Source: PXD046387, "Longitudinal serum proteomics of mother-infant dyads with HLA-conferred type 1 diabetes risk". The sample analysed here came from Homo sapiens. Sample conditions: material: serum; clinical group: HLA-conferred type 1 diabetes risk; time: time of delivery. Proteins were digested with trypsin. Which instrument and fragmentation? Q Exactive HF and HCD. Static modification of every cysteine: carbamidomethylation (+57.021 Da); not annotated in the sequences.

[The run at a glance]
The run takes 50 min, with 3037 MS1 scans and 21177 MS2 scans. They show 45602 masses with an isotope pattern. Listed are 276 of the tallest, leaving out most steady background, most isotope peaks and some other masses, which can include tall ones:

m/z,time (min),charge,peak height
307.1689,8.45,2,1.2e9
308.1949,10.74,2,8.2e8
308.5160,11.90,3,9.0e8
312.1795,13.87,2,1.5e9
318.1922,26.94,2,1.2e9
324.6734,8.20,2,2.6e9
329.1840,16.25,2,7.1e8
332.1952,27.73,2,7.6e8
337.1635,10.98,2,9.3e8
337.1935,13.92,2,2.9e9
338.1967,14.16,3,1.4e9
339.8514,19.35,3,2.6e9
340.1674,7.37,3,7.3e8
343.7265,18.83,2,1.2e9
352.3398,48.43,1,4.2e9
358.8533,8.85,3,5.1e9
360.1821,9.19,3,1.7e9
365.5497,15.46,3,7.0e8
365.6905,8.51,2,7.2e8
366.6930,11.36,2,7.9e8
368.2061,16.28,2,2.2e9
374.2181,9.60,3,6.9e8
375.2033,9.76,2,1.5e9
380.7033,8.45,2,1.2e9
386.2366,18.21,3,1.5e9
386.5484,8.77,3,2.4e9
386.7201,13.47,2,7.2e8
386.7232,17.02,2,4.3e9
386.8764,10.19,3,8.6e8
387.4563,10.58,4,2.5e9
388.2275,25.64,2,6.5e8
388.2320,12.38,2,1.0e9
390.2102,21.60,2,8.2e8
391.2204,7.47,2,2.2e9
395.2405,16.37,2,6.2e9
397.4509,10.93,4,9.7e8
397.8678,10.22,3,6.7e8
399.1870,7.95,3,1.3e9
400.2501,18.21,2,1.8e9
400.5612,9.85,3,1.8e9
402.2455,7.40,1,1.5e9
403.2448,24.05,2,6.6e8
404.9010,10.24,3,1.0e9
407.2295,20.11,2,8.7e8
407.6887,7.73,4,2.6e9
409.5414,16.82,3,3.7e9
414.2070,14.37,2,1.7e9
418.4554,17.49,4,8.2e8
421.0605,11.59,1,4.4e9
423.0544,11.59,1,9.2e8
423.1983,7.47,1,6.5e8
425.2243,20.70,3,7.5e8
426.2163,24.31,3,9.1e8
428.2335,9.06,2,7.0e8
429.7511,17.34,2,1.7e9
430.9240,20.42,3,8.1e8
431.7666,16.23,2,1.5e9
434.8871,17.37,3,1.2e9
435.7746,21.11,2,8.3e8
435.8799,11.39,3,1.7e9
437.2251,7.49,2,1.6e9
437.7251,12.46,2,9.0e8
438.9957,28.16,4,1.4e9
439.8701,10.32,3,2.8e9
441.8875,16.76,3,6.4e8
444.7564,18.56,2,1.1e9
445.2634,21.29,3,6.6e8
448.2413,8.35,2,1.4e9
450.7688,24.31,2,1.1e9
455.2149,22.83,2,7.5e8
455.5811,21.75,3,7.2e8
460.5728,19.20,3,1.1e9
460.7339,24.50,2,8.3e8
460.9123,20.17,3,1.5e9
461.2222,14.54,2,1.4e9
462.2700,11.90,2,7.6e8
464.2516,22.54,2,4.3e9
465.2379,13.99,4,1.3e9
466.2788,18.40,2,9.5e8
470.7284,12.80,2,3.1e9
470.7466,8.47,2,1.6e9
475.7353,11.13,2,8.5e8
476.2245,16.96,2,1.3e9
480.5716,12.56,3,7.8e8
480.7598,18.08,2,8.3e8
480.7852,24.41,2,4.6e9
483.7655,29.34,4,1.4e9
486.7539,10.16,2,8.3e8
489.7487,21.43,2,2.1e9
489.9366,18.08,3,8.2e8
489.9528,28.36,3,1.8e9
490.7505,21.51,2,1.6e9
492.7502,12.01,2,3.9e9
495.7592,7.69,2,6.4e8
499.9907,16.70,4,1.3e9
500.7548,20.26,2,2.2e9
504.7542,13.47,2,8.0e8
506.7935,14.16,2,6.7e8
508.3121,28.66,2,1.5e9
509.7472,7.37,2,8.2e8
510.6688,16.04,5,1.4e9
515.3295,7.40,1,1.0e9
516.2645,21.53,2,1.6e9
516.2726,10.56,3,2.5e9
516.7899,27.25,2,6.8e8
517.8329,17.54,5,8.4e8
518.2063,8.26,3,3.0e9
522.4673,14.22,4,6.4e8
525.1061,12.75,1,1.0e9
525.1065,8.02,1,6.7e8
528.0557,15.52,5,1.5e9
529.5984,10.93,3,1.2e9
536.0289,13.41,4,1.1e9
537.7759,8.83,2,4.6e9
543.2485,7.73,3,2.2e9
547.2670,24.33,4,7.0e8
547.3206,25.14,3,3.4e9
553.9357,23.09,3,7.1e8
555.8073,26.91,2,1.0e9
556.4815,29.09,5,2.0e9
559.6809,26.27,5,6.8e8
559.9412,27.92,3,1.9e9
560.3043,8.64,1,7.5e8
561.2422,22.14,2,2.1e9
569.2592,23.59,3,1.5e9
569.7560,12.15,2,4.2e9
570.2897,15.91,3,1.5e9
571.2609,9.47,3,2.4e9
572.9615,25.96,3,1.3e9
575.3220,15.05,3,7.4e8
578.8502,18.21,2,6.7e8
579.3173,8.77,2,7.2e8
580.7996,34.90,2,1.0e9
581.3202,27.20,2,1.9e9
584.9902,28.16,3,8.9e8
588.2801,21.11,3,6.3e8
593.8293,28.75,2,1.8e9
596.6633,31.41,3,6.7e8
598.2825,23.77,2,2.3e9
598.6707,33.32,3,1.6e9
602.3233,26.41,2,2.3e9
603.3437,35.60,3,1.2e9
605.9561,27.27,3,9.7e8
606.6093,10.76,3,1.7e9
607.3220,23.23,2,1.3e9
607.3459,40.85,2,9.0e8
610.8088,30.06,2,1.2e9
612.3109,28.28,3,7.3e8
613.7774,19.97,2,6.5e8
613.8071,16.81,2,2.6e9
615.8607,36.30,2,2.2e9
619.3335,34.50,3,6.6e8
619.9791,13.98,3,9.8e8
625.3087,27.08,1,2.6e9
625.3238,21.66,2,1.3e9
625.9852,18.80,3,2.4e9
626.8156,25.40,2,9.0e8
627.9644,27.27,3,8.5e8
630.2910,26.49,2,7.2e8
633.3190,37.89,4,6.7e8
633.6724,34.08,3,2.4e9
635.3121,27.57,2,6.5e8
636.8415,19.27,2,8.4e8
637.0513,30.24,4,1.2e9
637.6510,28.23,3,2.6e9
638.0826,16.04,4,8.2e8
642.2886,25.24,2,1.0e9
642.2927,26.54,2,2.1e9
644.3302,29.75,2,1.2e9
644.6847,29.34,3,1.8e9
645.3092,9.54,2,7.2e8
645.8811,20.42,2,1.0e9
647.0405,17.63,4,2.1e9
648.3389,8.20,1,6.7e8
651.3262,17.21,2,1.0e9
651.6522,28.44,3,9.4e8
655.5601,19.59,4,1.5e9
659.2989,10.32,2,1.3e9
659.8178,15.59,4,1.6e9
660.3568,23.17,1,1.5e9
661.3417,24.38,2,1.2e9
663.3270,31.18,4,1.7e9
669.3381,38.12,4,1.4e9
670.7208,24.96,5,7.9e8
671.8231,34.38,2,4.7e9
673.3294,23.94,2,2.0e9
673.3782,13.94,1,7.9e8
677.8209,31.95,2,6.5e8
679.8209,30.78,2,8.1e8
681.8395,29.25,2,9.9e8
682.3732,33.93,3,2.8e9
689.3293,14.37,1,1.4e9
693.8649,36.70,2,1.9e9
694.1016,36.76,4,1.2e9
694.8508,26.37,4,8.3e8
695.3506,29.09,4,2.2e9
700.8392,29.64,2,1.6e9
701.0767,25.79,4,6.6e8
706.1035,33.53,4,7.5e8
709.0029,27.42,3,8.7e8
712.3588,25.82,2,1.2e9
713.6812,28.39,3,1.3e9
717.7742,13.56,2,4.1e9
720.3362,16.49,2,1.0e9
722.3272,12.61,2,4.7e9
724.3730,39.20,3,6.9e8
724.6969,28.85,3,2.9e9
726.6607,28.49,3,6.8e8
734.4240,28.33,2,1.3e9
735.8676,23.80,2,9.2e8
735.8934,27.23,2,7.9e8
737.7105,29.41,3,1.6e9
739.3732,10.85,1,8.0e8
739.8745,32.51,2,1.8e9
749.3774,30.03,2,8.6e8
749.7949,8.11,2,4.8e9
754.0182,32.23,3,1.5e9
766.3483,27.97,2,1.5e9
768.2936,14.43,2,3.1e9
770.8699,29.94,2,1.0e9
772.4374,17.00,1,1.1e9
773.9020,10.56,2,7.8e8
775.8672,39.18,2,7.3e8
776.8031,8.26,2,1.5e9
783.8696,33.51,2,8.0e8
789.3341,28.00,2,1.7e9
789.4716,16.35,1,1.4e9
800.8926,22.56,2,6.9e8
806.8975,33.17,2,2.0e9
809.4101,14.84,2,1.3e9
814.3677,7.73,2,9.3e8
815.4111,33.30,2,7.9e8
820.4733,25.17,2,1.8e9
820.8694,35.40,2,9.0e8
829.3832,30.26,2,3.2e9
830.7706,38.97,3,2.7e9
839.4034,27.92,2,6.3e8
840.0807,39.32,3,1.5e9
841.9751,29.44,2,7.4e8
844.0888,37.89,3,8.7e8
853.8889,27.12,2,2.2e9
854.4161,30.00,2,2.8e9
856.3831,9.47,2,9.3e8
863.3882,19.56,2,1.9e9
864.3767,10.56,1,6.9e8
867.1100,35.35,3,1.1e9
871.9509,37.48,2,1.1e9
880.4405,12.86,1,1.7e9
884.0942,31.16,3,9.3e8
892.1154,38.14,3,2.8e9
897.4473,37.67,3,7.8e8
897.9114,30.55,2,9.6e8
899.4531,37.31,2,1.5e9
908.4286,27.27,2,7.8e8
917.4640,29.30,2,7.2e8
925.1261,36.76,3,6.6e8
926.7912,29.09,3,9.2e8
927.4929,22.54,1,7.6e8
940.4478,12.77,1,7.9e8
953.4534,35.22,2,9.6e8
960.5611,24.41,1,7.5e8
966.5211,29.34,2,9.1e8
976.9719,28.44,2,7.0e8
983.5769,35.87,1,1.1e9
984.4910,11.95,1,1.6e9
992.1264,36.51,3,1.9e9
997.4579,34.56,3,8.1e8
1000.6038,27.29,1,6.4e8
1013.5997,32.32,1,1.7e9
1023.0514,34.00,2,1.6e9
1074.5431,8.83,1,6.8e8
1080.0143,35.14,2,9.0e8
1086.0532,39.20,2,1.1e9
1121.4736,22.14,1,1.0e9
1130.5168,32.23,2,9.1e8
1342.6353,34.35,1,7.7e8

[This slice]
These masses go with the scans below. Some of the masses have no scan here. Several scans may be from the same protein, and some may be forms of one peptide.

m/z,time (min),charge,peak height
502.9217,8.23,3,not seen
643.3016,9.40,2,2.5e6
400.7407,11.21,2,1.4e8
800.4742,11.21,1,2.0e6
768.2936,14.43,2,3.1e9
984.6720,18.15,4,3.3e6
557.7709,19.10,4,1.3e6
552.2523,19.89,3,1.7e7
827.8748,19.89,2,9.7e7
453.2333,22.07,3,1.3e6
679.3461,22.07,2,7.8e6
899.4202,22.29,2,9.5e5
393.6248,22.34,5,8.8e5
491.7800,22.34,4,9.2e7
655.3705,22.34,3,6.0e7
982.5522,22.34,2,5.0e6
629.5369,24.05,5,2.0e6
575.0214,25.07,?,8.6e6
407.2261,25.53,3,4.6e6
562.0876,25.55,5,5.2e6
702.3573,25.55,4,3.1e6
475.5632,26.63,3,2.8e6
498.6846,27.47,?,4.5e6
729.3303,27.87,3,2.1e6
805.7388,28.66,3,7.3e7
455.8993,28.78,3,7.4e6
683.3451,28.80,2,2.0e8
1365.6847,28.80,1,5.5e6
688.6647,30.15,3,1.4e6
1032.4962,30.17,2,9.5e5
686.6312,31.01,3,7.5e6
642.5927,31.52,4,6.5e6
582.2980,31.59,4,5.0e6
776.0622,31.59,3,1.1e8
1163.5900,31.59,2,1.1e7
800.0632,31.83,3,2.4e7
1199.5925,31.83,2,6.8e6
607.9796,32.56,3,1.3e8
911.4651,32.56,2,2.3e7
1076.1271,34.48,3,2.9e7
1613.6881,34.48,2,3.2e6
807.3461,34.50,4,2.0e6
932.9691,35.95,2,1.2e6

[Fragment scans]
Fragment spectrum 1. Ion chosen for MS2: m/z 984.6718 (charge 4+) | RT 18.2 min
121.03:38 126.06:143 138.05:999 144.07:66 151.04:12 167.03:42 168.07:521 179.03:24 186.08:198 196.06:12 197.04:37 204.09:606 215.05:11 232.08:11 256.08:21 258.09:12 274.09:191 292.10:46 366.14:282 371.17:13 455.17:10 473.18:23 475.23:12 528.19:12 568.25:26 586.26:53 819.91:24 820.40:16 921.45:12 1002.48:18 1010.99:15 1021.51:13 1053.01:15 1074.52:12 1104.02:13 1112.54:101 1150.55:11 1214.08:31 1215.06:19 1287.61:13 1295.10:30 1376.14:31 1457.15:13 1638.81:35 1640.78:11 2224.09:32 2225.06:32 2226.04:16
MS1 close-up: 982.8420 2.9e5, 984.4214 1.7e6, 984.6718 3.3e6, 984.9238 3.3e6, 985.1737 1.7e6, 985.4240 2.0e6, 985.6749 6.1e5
Best match: IPCSQPPQIEHGTIN[+1913.6770]SSR with an M+1 precursor (high)
Protein: Complement factor H (CFH, P08603)
Peak identities:
oxonium HexNAc fragment	138.05
oxonium HexNAc	204.09
oxonium HexNAc-2H2O	168.07
oxonium HexHexNAc	366.14
oxonium HexNAc-H2O	186.08
oxonium NeuAc-H2O	274.09
Y1²⁺	1112.54
oxonium HexNAc fragment	144.07
b5	586.26
oxonium NeuAc	292.10
Y2²⁺	1214.08
Y4²⁺	1376.14
Y3²⁺	1295.10
b5-H2O	568.25
PCSQ internal	473.18
Y0²⁺	1010.99
b11	1287.61
b3	371.17
b9	1021.51
Y5²⁺	1457.15
PC internal	258.09
oxonium Hex2HexNAc	528.19
b10	1150.55

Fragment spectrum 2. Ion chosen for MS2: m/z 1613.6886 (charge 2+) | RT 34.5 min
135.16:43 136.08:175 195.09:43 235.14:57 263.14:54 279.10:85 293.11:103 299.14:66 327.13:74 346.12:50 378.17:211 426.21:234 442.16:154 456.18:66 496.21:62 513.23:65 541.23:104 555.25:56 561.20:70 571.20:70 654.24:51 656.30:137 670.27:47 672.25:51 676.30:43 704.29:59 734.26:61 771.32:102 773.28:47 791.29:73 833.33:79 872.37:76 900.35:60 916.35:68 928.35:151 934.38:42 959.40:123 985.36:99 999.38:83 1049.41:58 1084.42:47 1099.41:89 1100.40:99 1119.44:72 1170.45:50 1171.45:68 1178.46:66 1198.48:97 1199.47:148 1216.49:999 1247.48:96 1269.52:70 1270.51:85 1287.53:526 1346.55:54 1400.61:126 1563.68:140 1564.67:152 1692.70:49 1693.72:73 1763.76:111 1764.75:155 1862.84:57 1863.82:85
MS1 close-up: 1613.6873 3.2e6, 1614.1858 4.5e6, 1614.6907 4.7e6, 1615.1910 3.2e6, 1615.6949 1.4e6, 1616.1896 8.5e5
Best match: VYDYYETDESVVAEYIAPCSTDTEHGNV (very high)
Protein: Pregnancy zone protein (PZP, P20742)
Peak identities:
y11	1216.49
y12	1287.53
y4	426.21
b3	378.17
imm(Y)	136.08
y16 isotope	1764.75
YDY internal	442.16
y14 isotope	1564.67
y11-NH3	1199.47
y14	1563.68
y6	656.30
y13	1400.61
y9	959.40
y16	1763.76
b4	541.23
YE internal	293.11
y7	771.32
y11-H2O	1198.48
b10-H2O	1247.48
YD internal	279.10
y12-H2O isotope	1270.51
b6	833.33
y8	872.37
YY internal	327.13
y15 isotope	1693.72
y10	1119.44
PCSTD internal	561.20
y12-H2O	1269.52
DYYE internal	571.20
YYE internal	456.18
b9	1178.46
YY-CO internal	299.14
a4	513.23
b5	704.29
b8	1049.41
a2	235.14
y5	555.25
b11-H2O	1346.55
b2	263.14
ETD internal	346.12
y15	1692.70
HG internal	195.09
a5	676.30
b7	934.38

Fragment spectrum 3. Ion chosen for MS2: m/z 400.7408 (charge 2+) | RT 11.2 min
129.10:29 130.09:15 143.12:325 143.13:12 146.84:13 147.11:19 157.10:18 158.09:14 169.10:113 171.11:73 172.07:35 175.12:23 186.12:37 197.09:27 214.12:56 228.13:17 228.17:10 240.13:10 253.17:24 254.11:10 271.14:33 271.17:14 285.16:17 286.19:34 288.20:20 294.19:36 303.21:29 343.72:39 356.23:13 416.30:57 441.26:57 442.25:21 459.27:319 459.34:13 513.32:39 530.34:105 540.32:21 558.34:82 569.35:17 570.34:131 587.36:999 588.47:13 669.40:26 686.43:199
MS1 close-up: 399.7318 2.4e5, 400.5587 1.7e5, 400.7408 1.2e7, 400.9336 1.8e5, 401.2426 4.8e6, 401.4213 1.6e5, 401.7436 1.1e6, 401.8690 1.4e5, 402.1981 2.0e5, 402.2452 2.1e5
Best match: NVKNGIR (very high)
Protein: Protein phosphatase 1B (PPM1B, O75688) (or a close relative)
Peak identities:
y5	587.36
GI-CO internal	143.12
y4	459.27
y6	686.43
y5-NH3	570.34
GI internal	171.11
y4-H2O	441.26
b2	214.12
y6²⁺	343.72
a2	186.12
y5²⁺	294.19
NG internal	172.07
b2-NH3	197.09
y6-NH3	669.40
y1	175.12
y2	288.20
NGI internal	285.16
y1-NH3	158.09
VK internal	228.17

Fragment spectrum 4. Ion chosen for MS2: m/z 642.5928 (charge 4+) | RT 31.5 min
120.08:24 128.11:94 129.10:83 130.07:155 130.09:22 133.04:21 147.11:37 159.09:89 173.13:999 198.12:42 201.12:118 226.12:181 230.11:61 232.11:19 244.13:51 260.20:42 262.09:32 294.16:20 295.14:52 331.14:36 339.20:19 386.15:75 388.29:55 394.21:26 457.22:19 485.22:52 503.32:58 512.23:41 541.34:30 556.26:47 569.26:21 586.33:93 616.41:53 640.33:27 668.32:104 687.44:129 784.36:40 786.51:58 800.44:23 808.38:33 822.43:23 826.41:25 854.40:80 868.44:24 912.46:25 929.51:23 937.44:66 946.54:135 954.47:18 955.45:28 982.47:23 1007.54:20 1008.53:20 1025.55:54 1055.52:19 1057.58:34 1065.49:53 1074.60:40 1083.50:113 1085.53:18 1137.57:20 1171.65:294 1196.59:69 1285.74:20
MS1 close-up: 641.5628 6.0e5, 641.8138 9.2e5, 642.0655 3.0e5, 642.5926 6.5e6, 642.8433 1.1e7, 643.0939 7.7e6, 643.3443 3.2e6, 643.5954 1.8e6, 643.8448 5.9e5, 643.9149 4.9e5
Best match: SITCIHGVWTQLPQCVAIDKLK (very high)
Protein: Complement factor H (CFH, P08603)
Peak identities:
a2	173.13
y10	1171.65
PQ internal	226.12
y8	946.54
y6	687.44
b2	201.12
y10²⁺	586.33
imm(W)	159.09
y1-H2O	129.10
PQC internal	386.15
TQ internal	230.11
y7	786.51
y4	503.32
y3	388.29
y5	616.41
PQCV internal	485.22
DK internal	244.13
PQCVA internal	556.26
y2	260.20
PQ-CO internal	198.12
TCIH internal	512.23
y9	1074.60
y1	147.11
CVA internal	331.14
y9-NH3	1057.58
TC internal	262.09
b8	868.44
y8-NH3	929.51
y1-NH3	130.09
imm(C(cam))	133.04
HGV internal	294.16
QLP internal	339.20

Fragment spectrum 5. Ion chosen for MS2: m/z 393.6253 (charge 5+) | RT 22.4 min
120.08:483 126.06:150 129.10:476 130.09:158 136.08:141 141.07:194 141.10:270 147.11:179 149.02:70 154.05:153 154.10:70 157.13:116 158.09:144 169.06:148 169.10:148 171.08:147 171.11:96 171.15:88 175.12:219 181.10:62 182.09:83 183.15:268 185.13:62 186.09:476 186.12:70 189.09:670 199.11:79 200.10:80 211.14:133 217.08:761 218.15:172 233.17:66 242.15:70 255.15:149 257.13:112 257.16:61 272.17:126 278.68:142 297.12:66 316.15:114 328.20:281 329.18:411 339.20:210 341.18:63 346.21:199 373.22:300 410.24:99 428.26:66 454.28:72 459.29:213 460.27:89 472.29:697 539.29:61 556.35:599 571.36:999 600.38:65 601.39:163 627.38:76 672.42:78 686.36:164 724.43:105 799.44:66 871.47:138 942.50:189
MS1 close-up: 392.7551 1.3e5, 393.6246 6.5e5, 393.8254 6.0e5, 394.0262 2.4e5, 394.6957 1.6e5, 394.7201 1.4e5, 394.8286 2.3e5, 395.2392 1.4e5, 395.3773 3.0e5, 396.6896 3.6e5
Best match: ANAGKPKDPTFIPAPIQAK (very high)
Protein: Angiotensinogen (AGT, P01019)
Peak identities:
y5	556.35
imm(F)	120.08
y1-H2O	129.10
b2	186.09
y3-NH3	329.18
y3-H2O	328.20
y4	459.29
PIQ internal	339.20
y3	346.21
y1	147.11
y2	218.15
PKDPTF internal	686.36
y1-NH3	130.09
b2-NH3	169.06
a2	158.09
y5²⁺	278.68
b3	257.13
APIQ internal	410.24
y6	627.38
b4-NH3	297.12
PKD internal	341.18
b6	539.29

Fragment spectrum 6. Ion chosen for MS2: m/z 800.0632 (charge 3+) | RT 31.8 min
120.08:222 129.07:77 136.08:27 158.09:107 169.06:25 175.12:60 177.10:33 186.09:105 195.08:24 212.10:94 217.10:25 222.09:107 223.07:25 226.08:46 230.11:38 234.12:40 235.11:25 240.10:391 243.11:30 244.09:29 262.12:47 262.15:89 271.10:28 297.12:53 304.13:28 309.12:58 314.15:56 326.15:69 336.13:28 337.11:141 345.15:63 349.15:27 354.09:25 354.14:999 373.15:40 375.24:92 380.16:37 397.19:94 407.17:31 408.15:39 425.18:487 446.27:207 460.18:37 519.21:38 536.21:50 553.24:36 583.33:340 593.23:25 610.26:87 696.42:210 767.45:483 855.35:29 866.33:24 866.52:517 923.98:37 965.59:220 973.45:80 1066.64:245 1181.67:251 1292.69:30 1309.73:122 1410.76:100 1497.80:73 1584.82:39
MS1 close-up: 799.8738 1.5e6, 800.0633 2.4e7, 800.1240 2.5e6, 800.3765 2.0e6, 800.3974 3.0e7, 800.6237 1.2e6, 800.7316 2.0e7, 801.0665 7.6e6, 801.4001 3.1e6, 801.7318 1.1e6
Best match: [-17.0265]-QQNAQGGFSSTQDTVVALHALSR (very high)
Protein: Pregnancy zone protein (PZP, P20742)
Peak identities:
b3	354.14
y8	866.52
b4	425.18
y7	767.45
b2	240.10
y5	583.33
y11	1181.67
y10	1066.64
imm(F)	120.08
y9	965.59
y6	696.42
y4	446.27
b3-NH3	337.11
y12	1309.73
y1-NH3	158.09
b2-H2O	222.09
NA internal	186.09
a2	212.10
a4	397.19
y3	375.24
y2	262.15
b6	610.26
y14	1497.80
a3	326.15
y1	175.12
QNA internal	314.15
b5-NH3	536.21
GGF internal	262.12
b4-NH3	408.15
y15	1584.82
TQ internal	230.11
b5	553.24
b4-H2O	407.17
QN internal	243.11
y12-NH3	1292.69
QD internal	244.09
b3-H2O	336.13
GGFS internal	349.15
b2-NH3	223.07
FS-H2O internal	217.10
FS internal	235.11
b6-NH3	593.23

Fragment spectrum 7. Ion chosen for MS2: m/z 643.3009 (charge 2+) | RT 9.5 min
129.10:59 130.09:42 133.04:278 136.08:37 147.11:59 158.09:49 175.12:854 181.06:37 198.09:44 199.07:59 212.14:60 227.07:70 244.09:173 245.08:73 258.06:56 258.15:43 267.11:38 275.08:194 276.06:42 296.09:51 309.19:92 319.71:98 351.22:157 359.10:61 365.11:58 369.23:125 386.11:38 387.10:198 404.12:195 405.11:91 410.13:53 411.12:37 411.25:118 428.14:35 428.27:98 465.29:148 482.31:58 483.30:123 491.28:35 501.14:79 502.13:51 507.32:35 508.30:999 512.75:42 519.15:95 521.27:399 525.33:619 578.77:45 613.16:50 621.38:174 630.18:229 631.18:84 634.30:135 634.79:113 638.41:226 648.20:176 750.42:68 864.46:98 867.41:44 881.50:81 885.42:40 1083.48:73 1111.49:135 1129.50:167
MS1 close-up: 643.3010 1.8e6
Best match: EDCNELPPRR (very high)
Protein: Complement factor H (CFH, P08603)
Peak identities:
y4-NH3	508.30
y1	175.12
y4	525.33
y8²⁺	521.27
imm(C(cam))	133.04
b5-H2O	630.18
y5	638.41
b3-H2O	387.10
CNE internal	404.12
CN internal	275.08
b5	648.20
y5-NH3	621.38
NE internal	244.09
PPR internal	351.22
b9	1111.49
p-H2O²⁺	634.30
y3-NH3	411.25
p-NH3²⁺	634.79
y7-NH3	864.46
y3	428.27
y5²⁺	319.71
b4	519.15
b3	405.11
y7	881.50
b4-H2O	501.14
b2	245.08
a9	1083.48
b2-H2O	227.07
y6-NH3	750.42
b4-NH3	502.13
y1-NH3	158.09
y9²⁺	578.77
DC internal	276.06
y8-NH3²⁺	512.75
CNE-H2O internal	386.11
y4-H2O	507.32

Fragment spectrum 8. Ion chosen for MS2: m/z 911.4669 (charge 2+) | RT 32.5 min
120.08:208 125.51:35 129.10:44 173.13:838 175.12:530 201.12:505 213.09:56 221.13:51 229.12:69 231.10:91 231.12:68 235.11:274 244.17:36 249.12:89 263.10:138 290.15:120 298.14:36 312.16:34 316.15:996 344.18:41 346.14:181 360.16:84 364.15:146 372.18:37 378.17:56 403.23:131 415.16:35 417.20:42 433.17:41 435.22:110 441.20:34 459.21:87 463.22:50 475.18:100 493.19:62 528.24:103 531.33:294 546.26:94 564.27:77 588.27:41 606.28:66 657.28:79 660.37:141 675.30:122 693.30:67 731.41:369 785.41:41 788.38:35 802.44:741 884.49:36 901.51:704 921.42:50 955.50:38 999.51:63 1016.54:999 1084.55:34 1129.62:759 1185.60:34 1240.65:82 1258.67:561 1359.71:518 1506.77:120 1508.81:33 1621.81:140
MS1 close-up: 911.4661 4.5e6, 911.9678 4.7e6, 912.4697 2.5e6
Best match: SLDFTELDVAAEKIDR (very high)
Protein: Angiotensinogen (AGT, P01019)
Peak identities:
y9	1016.54
b3	316.15
a2	173.13
y10	1129.62
y7	802.44
y8	901.51
y11	1258.67
y1	175.12
y12	1359.71
b2	201.12
y6	731.41
y4	531.33
DF-CO internal	235.11
imm(F)	120.08
DFT-H2O internal	346.14
DFT internal	364.15
y5	660.37
y14	1621.81
DF internal	263.10
y3	403.23
b6-H2O	675.30
y2	290.15
y13	1506.77
a4	435.22
b5-H2O	546.26
TE internal	231.10
FT internal	249.12
FTE-H2O internal	360.16
y11-H2O	1240.65
b5	564.27
LD internal	229.12
b6	693.30
y9-NH3	999.51
DFTE internal	493.19
FTE internal	378.17
TE-H2O internal	213.09
FT-CO internal	221.13
b8	921.42
b4	463.22
y7-NH3	785.41
TEL internal	344.18
y8-NH3	884.49
b3-H2O	298.14
b7-H2O	788.38

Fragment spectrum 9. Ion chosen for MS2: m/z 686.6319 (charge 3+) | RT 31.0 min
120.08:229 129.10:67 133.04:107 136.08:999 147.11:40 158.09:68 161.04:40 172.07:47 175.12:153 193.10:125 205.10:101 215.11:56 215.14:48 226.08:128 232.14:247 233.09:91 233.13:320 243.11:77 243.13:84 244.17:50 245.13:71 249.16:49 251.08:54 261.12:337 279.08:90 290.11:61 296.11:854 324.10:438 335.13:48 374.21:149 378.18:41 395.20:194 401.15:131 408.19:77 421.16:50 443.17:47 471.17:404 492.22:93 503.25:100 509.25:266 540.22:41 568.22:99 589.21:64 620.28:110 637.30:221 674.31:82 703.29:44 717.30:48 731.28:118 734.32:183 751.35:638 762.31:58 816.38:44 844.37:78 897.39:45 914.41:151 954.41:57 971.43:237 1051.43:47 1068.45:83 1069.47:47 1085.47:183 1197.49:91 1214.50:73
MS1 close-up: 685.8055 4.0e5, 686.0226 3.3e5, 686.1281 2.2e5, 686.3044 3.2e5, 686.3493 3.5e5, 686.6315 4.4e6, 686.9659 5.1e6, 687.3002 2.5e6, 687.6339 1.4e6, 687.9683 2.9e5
Best match: CYFPYLENGYNQNYGR (very high)
Protein: Complement factor H (CFH, P08603) (or a close relative)
Peak identities:
imm(Y)	136.08
a2	296.11
y6	751.35
b2	324.10
b3	471.17
PY internal	261.12
PY-CO internal	233.13
y4	509.25
y2	232.14
y8	971.43
imm(F)	120.08
y5	637.30
y3	395.20
y9	1085.47
y6-NH3	734.32
y1	175.12
y7	914.41
PYL internal	374.21
b5	731.28
y5-NH3	620.28
a1	133.04
PYLE internal	503.25
b4	568.22
y4-NH3	492.22
y10-NH3	1197.49
LE internal	243.13
y9-NH3	1068.45
PYLENG internal	674.31
b6	844.37
YFP internal	408.19
NQ internal	243.11
FP internal	245.13
y1-NH3	158.09
y8-NH3	954.41
y2-NH3	215.11
LE-CO internal	215.14
NGY internal	335.13
NG internal	172.07
a3	443.17
y7-NH3	897.39
a6	816.38
a5	703.29
y3-NH3	378.18
a4	540.22

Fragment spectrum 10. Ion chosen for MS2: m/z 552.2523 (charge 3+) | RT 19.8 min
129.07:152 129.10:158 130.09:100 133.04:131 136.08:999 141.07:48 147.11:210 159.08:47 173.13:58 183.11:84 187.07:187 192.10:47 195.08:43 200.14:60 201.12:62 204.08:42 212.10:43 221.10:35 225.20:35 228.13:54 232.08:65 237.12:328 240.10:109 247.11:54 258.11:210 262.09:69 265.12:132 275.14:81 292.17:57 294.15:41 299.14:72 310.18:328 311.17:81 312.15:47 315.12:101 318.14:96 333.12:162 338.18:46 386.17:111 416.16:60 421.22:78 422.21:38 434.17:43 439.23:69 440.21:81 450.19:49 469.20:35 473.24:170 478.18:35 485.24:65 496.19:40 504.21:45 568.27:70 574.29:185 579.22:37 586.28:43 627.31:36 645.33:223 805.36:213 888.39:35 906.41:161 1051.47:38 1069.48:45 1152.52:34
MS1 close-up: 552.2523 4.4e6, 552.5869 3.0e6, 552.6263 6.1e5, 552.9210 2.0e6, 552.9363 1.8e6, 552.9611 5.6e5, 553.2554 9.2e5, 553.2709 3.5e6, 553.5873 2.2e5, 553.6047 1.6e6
Best match: AGEQVTYTCATYYK (very high)
Protein: Complement factor H (CFH, P08603)
Peak identities:
imm(Y)	136.08
y3²⁺	237.12
y2	310.18
y5	645.33
y6	805.36
b3	258.11
y1	147.11
GE internal	187.07
y4	574.29
y3	473.24
TCA internal	333.12
y7	906.41
y1-H2O	129.10
b2	129.07
TY internal	265.12
imm(C(cam))	133.04
b4	386.17
b3-H2O	240.10
y1-NH3	130.09
VT-H2O internal	183.11
b6-H2O	568.27
TC internal	262.09
CA internal	232.08
b5	485.24
VT internal	201.12
QV-CO internal	200.14
VT-CO internal	173.13
y2-H2O	292.17
TY-H2O internal	247.11
QV internal	228.13
GE-CO internal	159.08
b6	586.28
TCAT internal	434.17
CA-CO internal	204.08
YTCA internal	496.19
y8-H2O	1051.47
y5-H2O	627.31
y7-H2O	888.39
y9-H2O	1152.52

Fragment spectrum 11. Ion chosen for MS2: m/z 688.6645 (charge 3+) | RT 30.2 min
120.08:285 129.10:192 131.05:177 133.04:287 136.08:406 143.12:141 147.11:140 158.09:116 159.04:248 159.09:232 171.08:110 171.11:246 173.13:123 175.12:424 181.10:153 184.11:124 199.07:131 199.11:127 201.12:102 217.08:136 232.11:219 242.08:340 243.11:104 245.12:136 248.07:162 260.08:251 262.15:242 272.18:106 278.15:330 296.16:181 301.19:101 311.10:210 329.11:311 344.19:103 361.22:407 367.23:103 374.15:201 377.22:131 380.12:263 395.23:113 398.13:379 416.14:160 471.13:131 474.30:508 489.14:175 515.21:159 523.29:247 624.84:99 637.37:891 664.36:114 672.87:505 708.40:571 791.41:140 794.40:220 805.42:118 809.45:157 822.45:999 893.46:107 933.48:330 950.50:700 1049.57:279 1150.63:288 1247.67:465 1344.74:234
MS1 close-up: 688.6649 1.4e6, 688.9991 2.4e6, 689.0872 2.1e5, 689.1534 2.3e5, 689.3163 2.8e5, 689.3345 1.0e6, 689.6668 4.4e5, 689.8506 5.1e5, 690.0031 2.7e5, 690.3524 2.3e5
Best match: [+43.0058]-DTSCVNPPTVQNAYIVSR (high)
Protein: Complement factor H (CFH, P08603)
Peak identities:
y7	822.45
y5	637.37
y8	950.50
y6	708.40
y4	474.30
y12²⁺	672.87
y11	1247.67
y1	175.12
y3	361.22
imm(Y)	136.08
b2-H2O	242.08
PPT-H2O internal	278.15
y8-NH3	933.48
b3-H2O	329.11
y10	1150.63
imm(C(cam))	133.04
y9	1049.57
b1	159.04
PPTVQ internal	523.29
PT-CO internal	171.11
y2	262.15
CVN internal	374.15
PPT internal	296.16
a1	131.05
b4-H2O	489.14
SC internal	248.07
PT-H2O internal	181.10
y2-NH3	245.12
PT internal	199.11
TV-CO internal	173.13
y7-NH3	805.42
y1-NH3	158.09
y12-NH3²⁺	664.36
PPTV internal	395.23
QN internal	243.11
y3-NH3	344.19
TV internal	201.12

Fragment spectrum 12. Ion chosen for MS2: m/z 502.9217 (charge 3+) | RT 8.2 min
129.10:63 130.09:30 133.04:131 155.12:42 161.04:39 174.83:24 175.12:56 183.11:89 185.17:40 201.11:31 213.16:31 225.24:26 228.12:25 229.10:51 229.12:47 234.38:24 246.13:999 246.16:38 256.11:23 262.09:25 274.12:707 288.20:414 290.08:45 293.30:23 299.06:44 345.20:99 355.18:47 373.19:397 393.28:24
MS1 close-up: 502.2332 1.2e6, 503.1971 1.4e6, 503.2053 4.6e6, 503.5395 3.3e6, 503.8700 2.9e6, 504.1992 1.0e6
Best match: no confident match

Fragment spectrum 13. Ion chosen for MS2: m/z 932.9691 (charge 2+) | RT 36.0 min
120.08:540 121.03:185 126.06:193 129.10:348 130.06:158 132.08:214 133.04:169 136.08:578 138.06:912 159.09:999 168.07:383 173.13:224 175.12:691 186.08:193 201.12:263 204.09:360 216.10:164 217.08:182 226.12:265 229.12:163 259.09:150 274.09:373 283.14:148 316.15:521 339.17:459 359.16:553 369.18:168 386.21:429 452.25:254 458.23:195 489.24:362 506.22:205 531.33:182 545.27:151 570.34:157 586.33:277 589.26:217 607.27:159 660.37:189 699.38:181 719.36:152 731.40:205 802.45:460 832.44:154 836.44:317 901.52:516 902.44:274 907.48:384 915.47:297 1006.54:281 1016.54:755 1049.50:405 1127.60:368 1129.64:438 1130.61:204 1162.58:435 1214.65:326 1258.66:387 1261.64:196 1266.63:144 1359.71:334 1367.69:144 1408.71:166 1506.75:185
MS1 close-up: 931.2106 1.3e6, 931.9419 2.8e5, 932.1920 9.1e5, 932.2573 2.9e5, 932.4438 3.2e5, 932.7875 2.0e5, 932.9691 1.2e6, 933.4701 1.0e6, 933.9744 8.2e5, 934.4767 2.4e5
Against scan 8, the neutral mass is about 43.00 Da heavier. Shared peaks include that scan's y5, y6, y7, y8, y9, y10, y11 and y12. Shifted by that mass: scan 8's b3 to 359.16, b4 to 506.22, b5 to 607.27.
Best match: [+43.0058]-SLDFTELDVAAEKIDR (high)
Protein: Angiotensinogen (AGT, P01019)
Peak identities:
y9	1016.54
y1	175.12
b3	359.16
imm(F)	120.08
y8	901.52
y7	802.45
y10	1129.64
y11	1258.66
y12	1359.71
b2-H2O	226.12
b5-H2O	589.26
b4	506.22
y6	731.40
y5	660.37
y4	531.33
b5	607.27

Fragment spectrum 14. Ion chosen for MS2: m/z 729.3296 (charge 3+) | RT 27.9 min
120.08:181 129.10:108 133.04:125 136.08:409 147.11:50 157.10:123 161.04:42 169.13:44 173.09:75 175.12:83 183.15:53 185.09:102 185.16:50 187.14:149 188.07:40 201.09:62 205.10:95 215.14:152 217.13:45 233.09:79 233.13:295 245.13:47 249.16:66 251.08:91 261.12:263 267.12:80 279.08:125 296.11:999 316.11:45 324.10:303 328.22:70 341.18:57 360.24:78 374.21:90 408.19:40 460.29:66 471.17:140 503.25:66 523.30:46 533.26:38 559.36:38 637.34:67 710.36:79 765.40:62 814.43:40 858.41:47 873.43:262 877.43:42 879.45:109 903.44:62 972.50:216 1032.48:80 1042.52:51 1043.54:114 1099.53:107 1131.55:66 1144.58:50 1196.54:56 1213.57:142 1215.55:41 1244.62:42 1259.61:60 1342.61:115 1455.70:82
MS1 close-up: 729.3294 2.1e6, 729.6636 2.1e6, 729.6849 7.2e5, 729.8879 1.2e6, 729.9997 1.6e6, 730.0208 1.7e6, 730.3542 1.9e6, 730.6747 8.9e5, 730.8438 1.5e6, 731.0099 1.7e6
Against scan 9, this peptide measures about 128.09 Da heavier. Shared peaks include scan 9's b2 and b3. Shifted by that mass: scan 9's y2 to 360.24 (y3 here), y3 to 523.30 (y4 here), y4 to 637.34 (y5 here), y5 to 765.40 (y6 here), y6 to 879.45 (y7 here).
Best match: CYFPYLENGYNQNYGRK (very high)
Protein: Complement factor H (CFH, P08603) (or a close relative)
Peak identities:
a2	296.11
imm(Y)	136.08
b2	324.10
PY-CO internal	233.13
PY internal	261.12
imm(F)	120.08
y10	1213.57
b3	471.17
a1	133.04
y11	1342.61
y7	879.45
y1-H2O	129.10
y9	1099.53
PYL internal	374.21
y12	1455.70
y3	360.24
y5	637.34
PYLE internal	503.25
y6	765.40
y10-NH3	1196.54
y8	1042.52
y1	147.11
FP internal	245.13
y14²⁺	858.41
y4	523.30
FP-CO internal	217.13
YFP internal	408.19
Likely co-fragmented peptide: TLLVEAEGIEQEK, 2+, precursor 729.89. Ions: b2 215.14, b3 328.22, y4 533.26, y8 903.44, y9 1032.48, y10 1131.55

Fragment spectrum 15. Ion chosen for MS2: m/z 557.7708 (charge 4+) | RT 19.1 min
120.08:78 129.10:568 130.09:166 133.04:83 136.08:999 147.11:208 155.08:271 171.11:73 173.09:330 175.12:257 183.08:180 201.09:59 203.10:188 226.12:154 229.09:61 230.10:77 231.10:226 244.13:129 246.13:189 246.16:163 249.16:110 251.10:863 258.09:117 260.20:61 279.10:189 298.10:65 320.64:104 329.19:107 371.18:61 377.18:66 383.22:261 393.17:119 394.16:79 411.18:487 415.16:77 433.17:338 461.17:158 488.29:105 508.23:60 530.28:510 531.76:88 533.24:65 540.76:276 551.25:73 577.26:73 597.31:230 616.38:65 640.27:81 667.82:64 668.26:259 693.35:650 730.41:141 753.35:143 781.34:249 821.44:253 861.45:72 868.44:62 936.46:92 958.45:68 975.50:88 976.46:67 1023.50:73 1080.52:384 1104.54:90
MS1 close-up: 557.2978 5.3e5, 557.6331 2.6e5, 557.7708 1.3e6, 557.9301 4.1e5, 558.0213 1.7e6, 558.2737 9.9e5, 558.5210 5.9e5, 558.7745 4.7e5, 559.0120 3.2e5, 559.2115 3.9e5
Best match: CIHPCIITEENMNKNNIK (very high)
Protein: Complement factor H-related protein 3 (CFHR3, Q02985)
Peak identities:
y1-H2O	129.10
b3	411.18
b5	668.26
b6	781.34
y1	147.11
a2	246.13
y1-NH3	130.09
a6	753.35
y6	730.41
b3-H2O	393.17
y4	488.29
y9	1104.54
y8	975.50
a1	133.04
a5	640.27
y7	861.45
y5	616.38
y11²⁺	667.82
y2	260.20
PCI internal	371.18
b4	508.23

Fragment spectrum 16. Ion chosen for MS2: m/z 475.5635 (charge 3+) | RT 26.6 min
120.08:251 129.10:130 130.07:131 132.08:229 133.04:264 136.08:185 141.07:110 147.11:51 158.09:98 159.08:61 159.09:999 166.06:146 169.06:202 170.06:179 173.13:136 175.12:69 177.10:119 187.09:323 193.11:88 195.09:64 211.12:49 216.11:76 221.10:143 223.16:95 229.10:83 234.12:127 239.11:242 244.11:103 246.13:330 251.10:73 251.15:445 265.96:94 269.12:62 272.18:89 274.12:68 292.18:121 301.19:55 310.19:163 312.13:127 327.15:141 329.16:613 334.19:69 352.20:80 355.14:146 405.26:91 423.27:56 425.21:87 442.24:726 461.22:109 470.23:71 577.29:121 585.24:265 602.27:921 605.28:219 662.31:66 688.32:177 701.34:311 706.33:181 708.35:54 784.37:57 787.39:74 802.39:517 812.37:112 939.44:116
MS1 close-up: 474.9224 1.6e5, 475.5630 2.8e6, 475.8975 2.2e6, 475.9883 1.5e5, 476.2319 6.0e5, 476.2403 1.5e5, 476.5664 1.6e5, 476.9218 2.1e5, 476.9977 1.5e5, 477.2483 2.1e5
Best match: EGWIHTVCIN[-17.0265]GR (moderate)
Protein: Complement factor H (CFH, P08603), if the peptide is right
Peak identities:
imm(W)	159.09
y5	602.27
y4	442.24
y3	329.16
y7	802.39
IH internal	251.15
CI-CO internal	246.13
y6	701.34
y5-NH3	585.24
imm(C(cam))	133.04
HT internal	239.11
b5-H2O	605.28
b2-H2O	169.06
b6-H2O	706.33
b3-H2O	355.14
HT-H2O internal	221.10
y3-NH3	312.13
y8	939.44
y8-H2O²⁺	461.22
GW internal	244.11
y1-NH3	158.09
IH-CO internal	223.16
y4-NH3	425.21
IHT internal	352.20
GW-CO internal	216.11
y8²⁺	470.23
y1	175.12
IHT-H2O internal	334.19
CI internal	274.12
a2	159.08
y7-H2O	784.37
HT-CO internal	211.12

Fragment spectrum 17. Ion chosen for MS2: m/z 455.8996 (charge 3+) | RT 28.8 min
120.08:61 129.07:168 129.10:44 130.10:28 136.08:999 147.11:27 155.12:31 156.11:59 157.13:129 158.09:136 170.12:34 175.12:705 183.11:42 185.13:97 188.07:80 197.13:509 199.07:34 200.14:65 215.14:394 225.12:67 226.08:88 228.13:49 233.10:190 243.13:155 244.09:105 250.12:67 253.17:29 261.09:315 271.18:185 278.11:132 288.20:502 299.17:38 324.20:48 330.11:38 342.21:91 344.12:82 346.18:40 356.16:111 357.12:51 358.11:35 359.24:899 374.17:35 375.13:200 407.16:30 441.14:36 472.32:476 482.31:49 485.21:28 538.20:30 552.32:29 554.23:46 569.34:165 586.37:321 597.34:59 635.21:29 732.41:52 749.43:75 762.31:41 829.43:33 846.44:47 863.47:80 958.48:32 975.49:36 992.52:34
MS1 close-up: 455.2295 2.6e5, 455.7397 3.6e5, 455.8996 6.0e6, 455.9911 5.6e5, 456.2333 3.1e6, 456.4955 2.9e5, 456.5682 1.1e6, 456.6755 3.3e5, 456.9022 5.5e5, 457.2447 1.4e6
Best match: EIMENYNIALR (very high)
Protein: Complement factor H (CFH, P08603) (or a close relative)
Peak identities:
imm(Y)	136.08
y3	359.24
y1	175.12
y2	288.20
y4	472.32
a2	215.14
y5	586.37
ME internal	261.09
MEN internal	375.13
ME-CO internal	233.10
y2-NH3	271.18
y5-NH3	569.34
b2	243.13
y1-NH3	158.09
NY internal	278.11
IA-CO internal	157.13
b3-H2O	356.16
EN internal	244.09
IA internal	185.13
y3-NH3	342.21
EN-H2O internal	226.08
y7	863.47
y6	749.43
NY-CO internal	250.12
b2-H2O	225.12
NI-CO internal	200.14
y6-NH3	732.41
MEN-H2O internal	357.12
NI internal	228.13
y7-NH3	846.44
b6-H2O	762.31
a3	346.18
NIA internal	299.17
y8-NH3	975.49
b3	374.17
y8	992.52
MENY internal	538.20
ENY internal	407.16
b4-H2O	485.21

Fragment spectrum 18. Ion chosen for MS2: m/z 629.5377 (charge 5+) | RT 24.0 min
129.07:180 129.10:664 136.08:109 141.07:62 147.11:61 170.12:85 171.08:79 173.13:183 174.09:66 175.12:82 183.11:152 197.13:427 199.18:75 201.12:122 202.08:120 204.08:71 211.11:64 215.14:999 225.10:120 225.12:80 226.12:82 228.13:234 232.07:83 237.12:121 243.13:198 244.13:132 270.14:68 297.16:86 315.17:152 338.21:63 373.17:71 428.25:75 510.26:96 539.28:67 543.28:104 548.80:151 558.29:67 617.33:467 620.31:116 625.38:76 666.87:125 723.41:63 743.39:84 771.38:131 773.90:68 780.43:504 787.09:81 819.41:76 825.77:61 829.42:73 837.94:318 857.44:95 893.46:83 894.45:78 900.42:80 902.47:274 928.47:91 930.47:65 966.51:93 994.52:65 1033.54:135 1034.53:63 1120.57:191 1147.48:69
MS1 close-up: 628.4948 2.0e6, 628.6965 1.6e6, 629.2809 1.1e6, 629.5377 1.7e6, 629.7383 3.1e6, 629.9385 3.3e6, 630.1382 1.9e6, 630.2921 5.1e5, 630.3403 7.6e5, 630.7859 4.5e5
Best match: EILNSLDKEAVKEDNLVHWERPQRPK (high)
Protein: Pregnancy zone protein (PZP, P20742)
Peak identities:
a2	215.14
y1-H2O	129.10
y12²⁺	780.43
y9²⁺	617.33
y13²⁺	837.94
y14²⁺	902.47
LN internal	228.13
b2	243.13
SL-CO internal	173.13
SL-H2O internal	183.11
LNS internal	315.17
y8²⁺	548.80
DK internal	244.13
y10²⁺	666.87
SL internal	201.12
NS internal	202.08
y15²⁺	966.51
LNS-H2O internal	297.16
y14-H2O²⁺	893.46
PQ internal	226.12
y19³⁺	787.09
b2-H2O	225.12
y5	625.38
ILNS internal	428.25
DKE internal	373.17
b5-H2O	539.28
NS-CO internal	174.09
b3-H2O	338.21
y11²⁺	723.41
y1	147.11

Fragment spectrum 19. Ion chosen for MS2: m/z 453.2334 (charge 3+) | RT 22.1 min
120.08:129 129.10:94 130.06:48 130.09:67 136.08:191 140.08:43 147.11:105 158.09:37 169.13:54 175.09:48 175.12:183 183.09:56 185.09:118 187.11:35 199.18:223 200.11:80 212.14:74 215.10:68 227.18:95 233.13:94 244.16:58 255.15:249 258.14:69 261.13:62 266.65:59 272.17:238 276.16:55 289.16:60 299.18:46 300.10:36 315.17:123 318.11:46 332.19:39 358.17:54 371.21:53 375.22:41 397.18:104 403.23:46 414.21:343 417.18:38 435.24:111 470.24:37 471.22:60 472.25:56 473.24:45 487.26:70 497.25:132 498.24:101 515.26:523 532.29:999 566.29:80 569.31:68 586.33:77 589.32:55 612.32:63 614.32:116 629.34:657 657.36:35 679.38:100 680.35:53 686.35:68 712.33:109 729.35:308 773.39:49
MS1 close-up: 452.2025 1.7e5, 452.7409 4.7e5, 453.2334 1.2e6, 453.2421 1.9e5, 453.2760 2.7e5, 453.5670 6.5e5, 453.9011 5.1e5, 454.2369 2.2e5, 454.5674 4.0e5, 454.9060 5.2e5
Best match: [+43.0058]-RVDTVDPPYPR (high)
Protein: Vitronectin (VTN, P04004)
Peak identities:
y4	532.29
y5	629.34
b4	515.26
b3	414.21
b6	729.35
y2-NH3	255.15
y2	272.17
imm(Y)	136.08
y1	175.12
b4-H2O	497.25
y5²⁺	315.17
y3	435.24
b6-NH3	712.33
b3-NH3	397.18
PY-CO internal	233.13
b1	200.11
a4	487.26
VD internal	215.10
y5-NH3	612.32
PY internal	261.13
y4²⁺	266.65
PPY internal	358.17
b2	299.18
y1-NH3	158.09
VD-CO internal	187.11

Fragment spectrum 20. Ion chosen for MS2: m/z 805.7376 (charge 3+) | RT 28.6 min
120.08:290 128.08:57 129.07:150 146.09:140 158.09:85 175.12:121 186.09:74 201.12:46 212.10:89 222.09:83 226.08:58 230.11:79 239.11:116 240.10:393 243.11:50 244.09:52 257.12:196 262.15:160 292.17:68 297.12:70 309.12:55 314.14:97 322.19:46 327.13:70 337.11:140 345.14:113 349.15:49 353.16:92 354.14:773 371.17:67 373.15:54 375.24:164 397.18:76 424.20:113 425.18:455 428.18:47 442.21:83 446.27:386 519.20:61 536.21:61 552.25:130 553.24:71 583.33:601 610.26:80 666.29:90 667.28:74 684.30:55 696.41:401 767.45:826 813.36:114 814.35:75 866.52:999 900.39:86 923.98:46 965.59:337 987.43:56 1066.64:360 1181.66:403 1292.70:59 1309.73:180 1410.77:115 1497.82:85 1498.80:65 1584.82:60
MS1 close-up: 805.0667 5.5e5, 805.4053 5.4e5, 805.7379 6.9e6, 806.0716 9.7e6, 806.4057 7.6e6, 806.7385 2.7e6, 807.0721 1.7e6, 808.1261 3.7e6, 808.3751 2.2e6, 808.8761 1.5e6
Compared with scan 6, the neutral mass is about 17.02 Da heavier. The peaks in common include that scan's y6, y7, y8, y9, y10, y11, y12 and y15. Shifted by that mass: that scan's b2 to 257.12, b3 to 371.17.
Best match: QQNAQGGFSSTQDTVVALHALSR (very high)
Protein: Pregnancy zone protein (PZP, P20742)
Peak identities:
y8	866.52
y7	767.45
b3-NH3	354.14
y5	583.33
b4-NH3	425.18
y11	1181.66
y6	696.41
b2-NH3	240.10
y4	446.27
y10	1066.64
y9	965.59
imm(F)	120.08
b2	257.12
y12	1309.73
y3	375.24
y2	262.15
b5-H2O	552.25
y1	175.12
b2-H2O	239.11
y13	1410.77
b8-H2O	813.36
b4-H2O	424.20
TQD internal	345.14
QNA internal	314.14
b3-H2O	353.16
b7-H2O	666.29
TQ-H2O internal	212.10
b9-H2O	900.39
y1-NH3	158.09
b6-NH3	610.26
TQ internal	230.11
b8-NH3	814.35
NA internal	186.09
b7-NH3	667.28
TQD-H2O internal	327.13
y5²⁺	292.17
b3	371.17
y15	1584.82
y12-NH3	1292.70
b10-H2O	987.43
b7	684.30
QD internal	244.09
QN internal	243.11
GGFS internal	349.15
ALH internal	322.19
TV internal	201.12

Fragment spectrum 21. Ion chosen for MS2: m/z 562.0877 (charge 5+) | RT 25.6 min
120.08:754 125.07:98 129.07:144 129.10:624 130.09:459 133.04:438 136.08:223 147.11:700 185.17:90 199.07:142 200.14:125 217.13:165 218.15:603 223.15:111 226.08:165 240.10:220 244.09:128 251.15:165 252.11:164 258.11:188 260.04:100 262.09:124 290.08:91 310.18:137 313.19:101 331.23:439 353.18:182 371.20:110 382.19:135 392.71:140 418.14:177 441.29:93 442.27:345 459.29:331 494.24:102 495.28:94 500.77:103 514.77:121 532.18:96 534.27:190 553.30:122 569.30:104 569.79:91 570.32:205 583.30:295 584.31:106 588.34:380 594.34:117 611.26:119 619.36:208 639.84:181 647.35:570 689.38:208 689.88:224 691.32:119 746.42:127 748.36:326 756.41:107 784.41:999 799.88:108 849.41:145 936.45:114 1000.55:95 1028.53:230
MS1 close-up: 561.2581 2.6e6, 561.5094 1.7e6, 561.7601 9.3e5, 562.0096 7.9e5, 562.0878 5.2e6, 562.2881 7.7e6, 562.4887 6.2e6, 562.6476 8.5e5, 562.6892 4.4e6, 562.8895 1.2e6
Best match: DRVYIHPFHLVIHNESTCEQLAK (very high)
Protein: Angiotensinogen (AGT, P01019)
Peak identities:
b6	784.41
imm(F)	120.08
y1	147.11
y1-H2O	129.10
y2	218.15
b5	647.35
y1-NH3	130.09
y3	331.23
imm(C(cam))	133.04
y5	588.34
y4-NH3	442.27
y4	459.29
y6	748.36
b9²⁺	583.30
b8	1028.53
b11²⁺ isotope	689.88
imm(Y)	136.08
EQ-H2O internal	240.10
a5	619.36
b11²⁺	689.38
y5-H2O	570.32
b4	534.27
EQ internal	258.11
b10²⁺	639.84
CEQ internal	418.14
IH internal	251.15
NE-H2O internal	226.08
HN internal	252.11
y7	849.41
b6²⁺	392.71
HPF internal	382.19
NE internal	244.09
y2-H2O	200.14
TC internal	262.09
b8²⁺	514.77
PFHLV internal	594.34
y8	936.45
IH-CO internal	223.15
b3	371.20
a6	756.41
IHNE internal	494.24
QLA internal	313.19
CE internal	290.08

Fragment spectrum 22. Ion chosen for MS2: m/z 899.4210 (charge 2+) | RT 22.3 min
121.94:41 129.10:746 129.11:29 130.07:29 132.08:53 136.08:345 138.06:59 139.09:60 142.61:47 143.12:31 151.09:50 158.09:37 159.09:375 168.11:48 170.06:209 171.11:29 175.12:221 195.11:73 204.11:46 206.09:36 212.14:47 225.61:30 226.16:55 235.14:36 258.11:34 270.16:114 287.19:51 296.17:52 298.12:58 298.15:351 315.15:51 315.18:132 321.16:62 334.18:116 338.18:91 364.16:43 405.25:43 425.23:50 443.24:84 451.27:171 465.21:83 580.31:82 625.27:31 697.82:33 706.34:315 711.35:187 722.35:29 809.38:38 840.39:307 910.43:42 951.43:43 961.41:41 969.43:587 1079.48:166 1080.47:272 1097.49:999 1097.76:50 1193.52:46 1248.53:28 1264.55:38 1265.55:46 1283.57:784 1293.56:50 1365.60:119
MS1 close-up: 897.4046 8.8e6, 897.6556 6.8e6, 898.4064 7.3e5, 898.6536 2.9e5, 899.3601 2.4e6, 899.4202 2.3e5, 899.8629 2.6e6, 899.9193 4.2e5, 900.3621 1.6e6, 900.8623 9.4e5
Best match: LGYVTAD[-18.0106]GETSGSITCGK (very low); or LGYVTADGE[-18.0106]TSGSITCGK (very low)
These differ only in where the modification sits.
Protein: Complement factor H (CFH, P08603), if the peptide is right
Peak identities, assuming the first:
y1-H2O	129.10
imm(Y)	136.08
y11-NH3	1079.48
y14	1365.60
b3	334.18
y4	465.21
y12	1193.52
y13 isotope	1265.55
y3	364.16
y9	910.43
y13	1264.55
y8	809.38
a2	143.12
y7	722.35
b2	171.11

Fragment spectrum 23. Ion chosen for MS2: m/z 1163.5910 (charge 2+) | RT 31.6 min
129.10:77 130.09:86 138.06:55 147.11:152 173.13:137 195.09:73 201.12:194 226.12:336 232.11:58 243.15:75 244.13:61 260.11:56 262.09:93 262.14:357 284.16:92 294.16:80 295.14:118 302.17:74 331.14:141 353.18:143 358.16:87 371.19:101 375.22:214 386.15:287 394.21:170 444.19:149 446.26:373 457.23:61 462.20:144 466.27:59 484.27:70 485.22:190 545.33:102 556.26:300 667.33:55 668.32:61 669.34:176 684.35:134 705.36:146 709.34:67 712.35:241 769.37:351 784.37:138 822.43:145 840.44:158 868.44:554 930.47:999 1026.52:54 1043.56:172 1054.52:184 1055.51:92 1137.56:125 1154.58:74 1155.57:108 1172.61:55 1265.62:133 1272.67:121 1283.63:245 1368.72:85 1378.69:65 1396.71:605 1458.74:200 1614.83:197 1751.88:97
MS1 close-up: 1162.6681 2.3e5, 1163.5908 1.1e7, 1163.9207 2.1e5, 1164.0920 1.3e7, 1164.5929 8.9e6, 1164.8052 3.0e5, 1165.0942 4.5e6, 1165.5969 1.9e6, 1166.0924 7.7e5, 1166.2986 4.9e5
Compared with scan 4, this peptide measures about 241.17 Da lighter. The peaks in common include that scan's b2, b8 and y1. Moved by the same mass: that scan's y4 to 262.14 (y2 here), y5 to 375.22 (y3 here), y6 to 446.26 (y4 here), y7 to 545.33 (y5 here), y8 to 705.36 (y6 here).
Best match: SITCIHGVWTQLPQCVAIDK (very high)
Protein: Complement factor H (CFH, P08603)
Peak identities:
y8	930.47
b12	1396.71
b8	868.44
y4	446.26
y2	262.14
b7	769.37
PQ internal	226.12
PQCVA internal	556.26
PQC internal	386.15
b11	1283.63
b6	712.35
y3	375.22
y12	1458.74
y14	1614.83
b2	201.12
PQCV internal	485.22
b9	1054.52
PQCVAI internal	669.34
y9	1043.56
a8	840.44
y1	147.11
y6	705.36
b4	462.20
CVA internal	331.14
a2	173.13
a6	684.35
b11-H2O	1265.62
b10-H2O	1137.56
y11	1272.67
b10	1155.57
y5	545.33
y15	1751.88
TC internal	262.09
b3-H2O	284.16
y1-NH3	130.09
HGV internal	294.16
y1-H2O	129.10
b3	302.17
p-H2O²⁺	1154.58
HG internal	195.09
b12-H2O	1378.69
y2-H2O	244.13
CV-CO internal	232.11
CV internal	260.11
a9	1026.52

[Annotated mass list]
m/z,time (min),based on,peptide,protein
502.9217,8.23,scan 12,no label,-
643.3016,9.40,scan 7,EDCNELPPRR,CFH
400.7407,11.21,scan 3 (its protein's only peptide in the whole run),NVKNGIR,PPM1B (or a close relative) (rests on one peptide)
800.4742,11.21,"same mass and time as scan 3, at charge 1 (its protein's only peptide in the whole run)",NVKNGIR,PPM1B (or a close relative) (rests on one peptide)
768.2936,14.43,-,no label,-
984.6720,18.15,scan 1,IPCSQPPQIEHGTIN[+1913.6770]SSR with an M+1 precursor,CFH
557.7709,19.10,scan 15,CIHPCIITEENMNKNNIK,CFHR3
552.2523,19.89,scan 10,AGEQVTYTCATYYK,CFH
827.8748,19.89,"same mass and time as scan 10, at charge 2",AGEQVTYTCATYYK,CFH
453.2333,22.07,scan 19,[+43.0058]-RVDTVDPPYPR,VTN
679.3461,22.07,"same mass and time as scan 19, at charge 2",[+43.0058]-RVDTVDPPYPR,VTN
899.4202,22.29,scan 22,LGYVTAD[-18.0106]GETSGSITCGK (only a guess),"CFH, if the peptide is right"
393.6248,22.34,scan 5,ANAGKPKDPTFIPAPIQAK,AGT
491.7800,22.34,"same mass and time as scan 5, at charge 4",ANAGKPKDPTFIPAPIQAK,AGT
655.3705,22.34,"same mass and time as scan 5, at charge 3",ANAGKPKDPTFIPAPIQAK,AGT
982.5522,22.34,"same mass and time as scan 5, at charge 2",ANAGKPKDPTFIPAPIQAK,AGT
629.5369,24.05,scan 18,EILNSLDKEAVKEDNLVHWERPQRPK,PZP
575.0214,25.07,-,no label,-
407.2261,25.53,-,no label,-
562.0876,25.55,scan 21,DRVYIHPFHLVIHNESTCEQLAK,AGT
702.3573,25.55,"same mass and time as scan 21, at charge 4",DRVYIHPFHLVIHNESTCEQLAK,AGT
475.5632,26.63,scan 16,EGWIHTVCIN[-17.0265]GR (uncertain),"CFH, if the peptide is right"
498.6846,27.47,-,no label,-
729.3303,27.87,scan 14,CYFPYLENGYNQNYGRK,CFH (or a close relative)
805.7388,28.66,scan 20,QQNAQGGFSSTQDTVVALHALSR,PZP
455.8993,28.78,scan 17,EIMENYNIALR,CFH (or a close relative)
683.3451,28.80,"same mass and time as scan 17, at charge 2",EIMENYNIALR,CFH (or a close relative)
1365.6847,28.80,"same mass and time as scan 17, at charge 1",EIMENYNIALR,CFH (or a close relative)
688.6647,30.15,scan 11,[+43.0058]-DTSCVNPPTVQNAYIVSR,CFH
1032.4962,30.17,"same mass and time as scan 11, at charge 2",[+43.0058]-DTSCVNPPTVQNAYIVSR,CFH
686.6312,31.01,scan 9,CYFPYLENGYNQNYGR,CFH (or a close relative)
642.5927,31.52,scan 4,SITCIHGVWTQLPQCVAIDKLK,CFH
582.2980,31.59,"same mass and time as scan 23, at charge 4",SITCIHGVWTQLPQCVAIDK,CFH
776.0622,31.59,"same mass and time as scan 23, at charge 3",SITCIHGVWTQLPQCVAIDK,CFH
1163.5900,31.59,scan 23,SITCIHGVWTQLPQCVAIDK,CFH
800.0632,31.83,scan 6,[-17.0265]-QQNAQGGFSSTQDTVVALHALSR,PZP
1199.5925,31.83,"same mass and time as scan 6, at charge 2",[-17.0265]-QQNAQGGFSSTQDTVVALHALSR,PZP
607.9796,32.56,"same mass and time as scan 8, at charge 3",SLDFTELDVAAEKIDR,AGT
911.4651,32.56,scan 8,SLDFTELDVAAEKIDR,AGT
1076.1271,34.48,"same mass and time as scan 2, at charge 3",VYDYYETDESVVAEYIAPCSTDTEHGNV,PZP
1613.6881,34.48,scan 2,VYDYYETDESVVAEYIAPCSTDTEHGNV,PZP
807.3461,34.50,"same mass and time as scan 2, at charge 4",VYDYYETDESVVAEYIAPCSTDTEHGNV,PZP
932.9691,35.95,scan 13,[+43.0058]-SLDFTELDVAAEKIDR,AGT

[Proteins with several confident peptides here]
- Scans 1, 4, 7, 9, 10, 11, 14, 17 and 23: 9 peptides of Complement factor H (CFH, P08603). These scans cover residues 19-28, 389-405, 730-751, 868-885, 1010-1023, 1045-1062 and 1172-1182 of its 1231 residues. 3 of the peptides could also come from a close relative. Scans 16 and 22 may belong here too.
- Scans 2, 6, 18 and 20: 3 peptides of Pregnancy zone protein (PZP, P20742). These scans cover residues 1171-1196, 1247-1269 and 1455-1482 of its 1482 residues.
- Scans 5, 8, 13 and 21: 3 peptides of Angiotensinogen (AGT, P01019). These scans cover residues 25-66 and 229-244 of its 476 residues.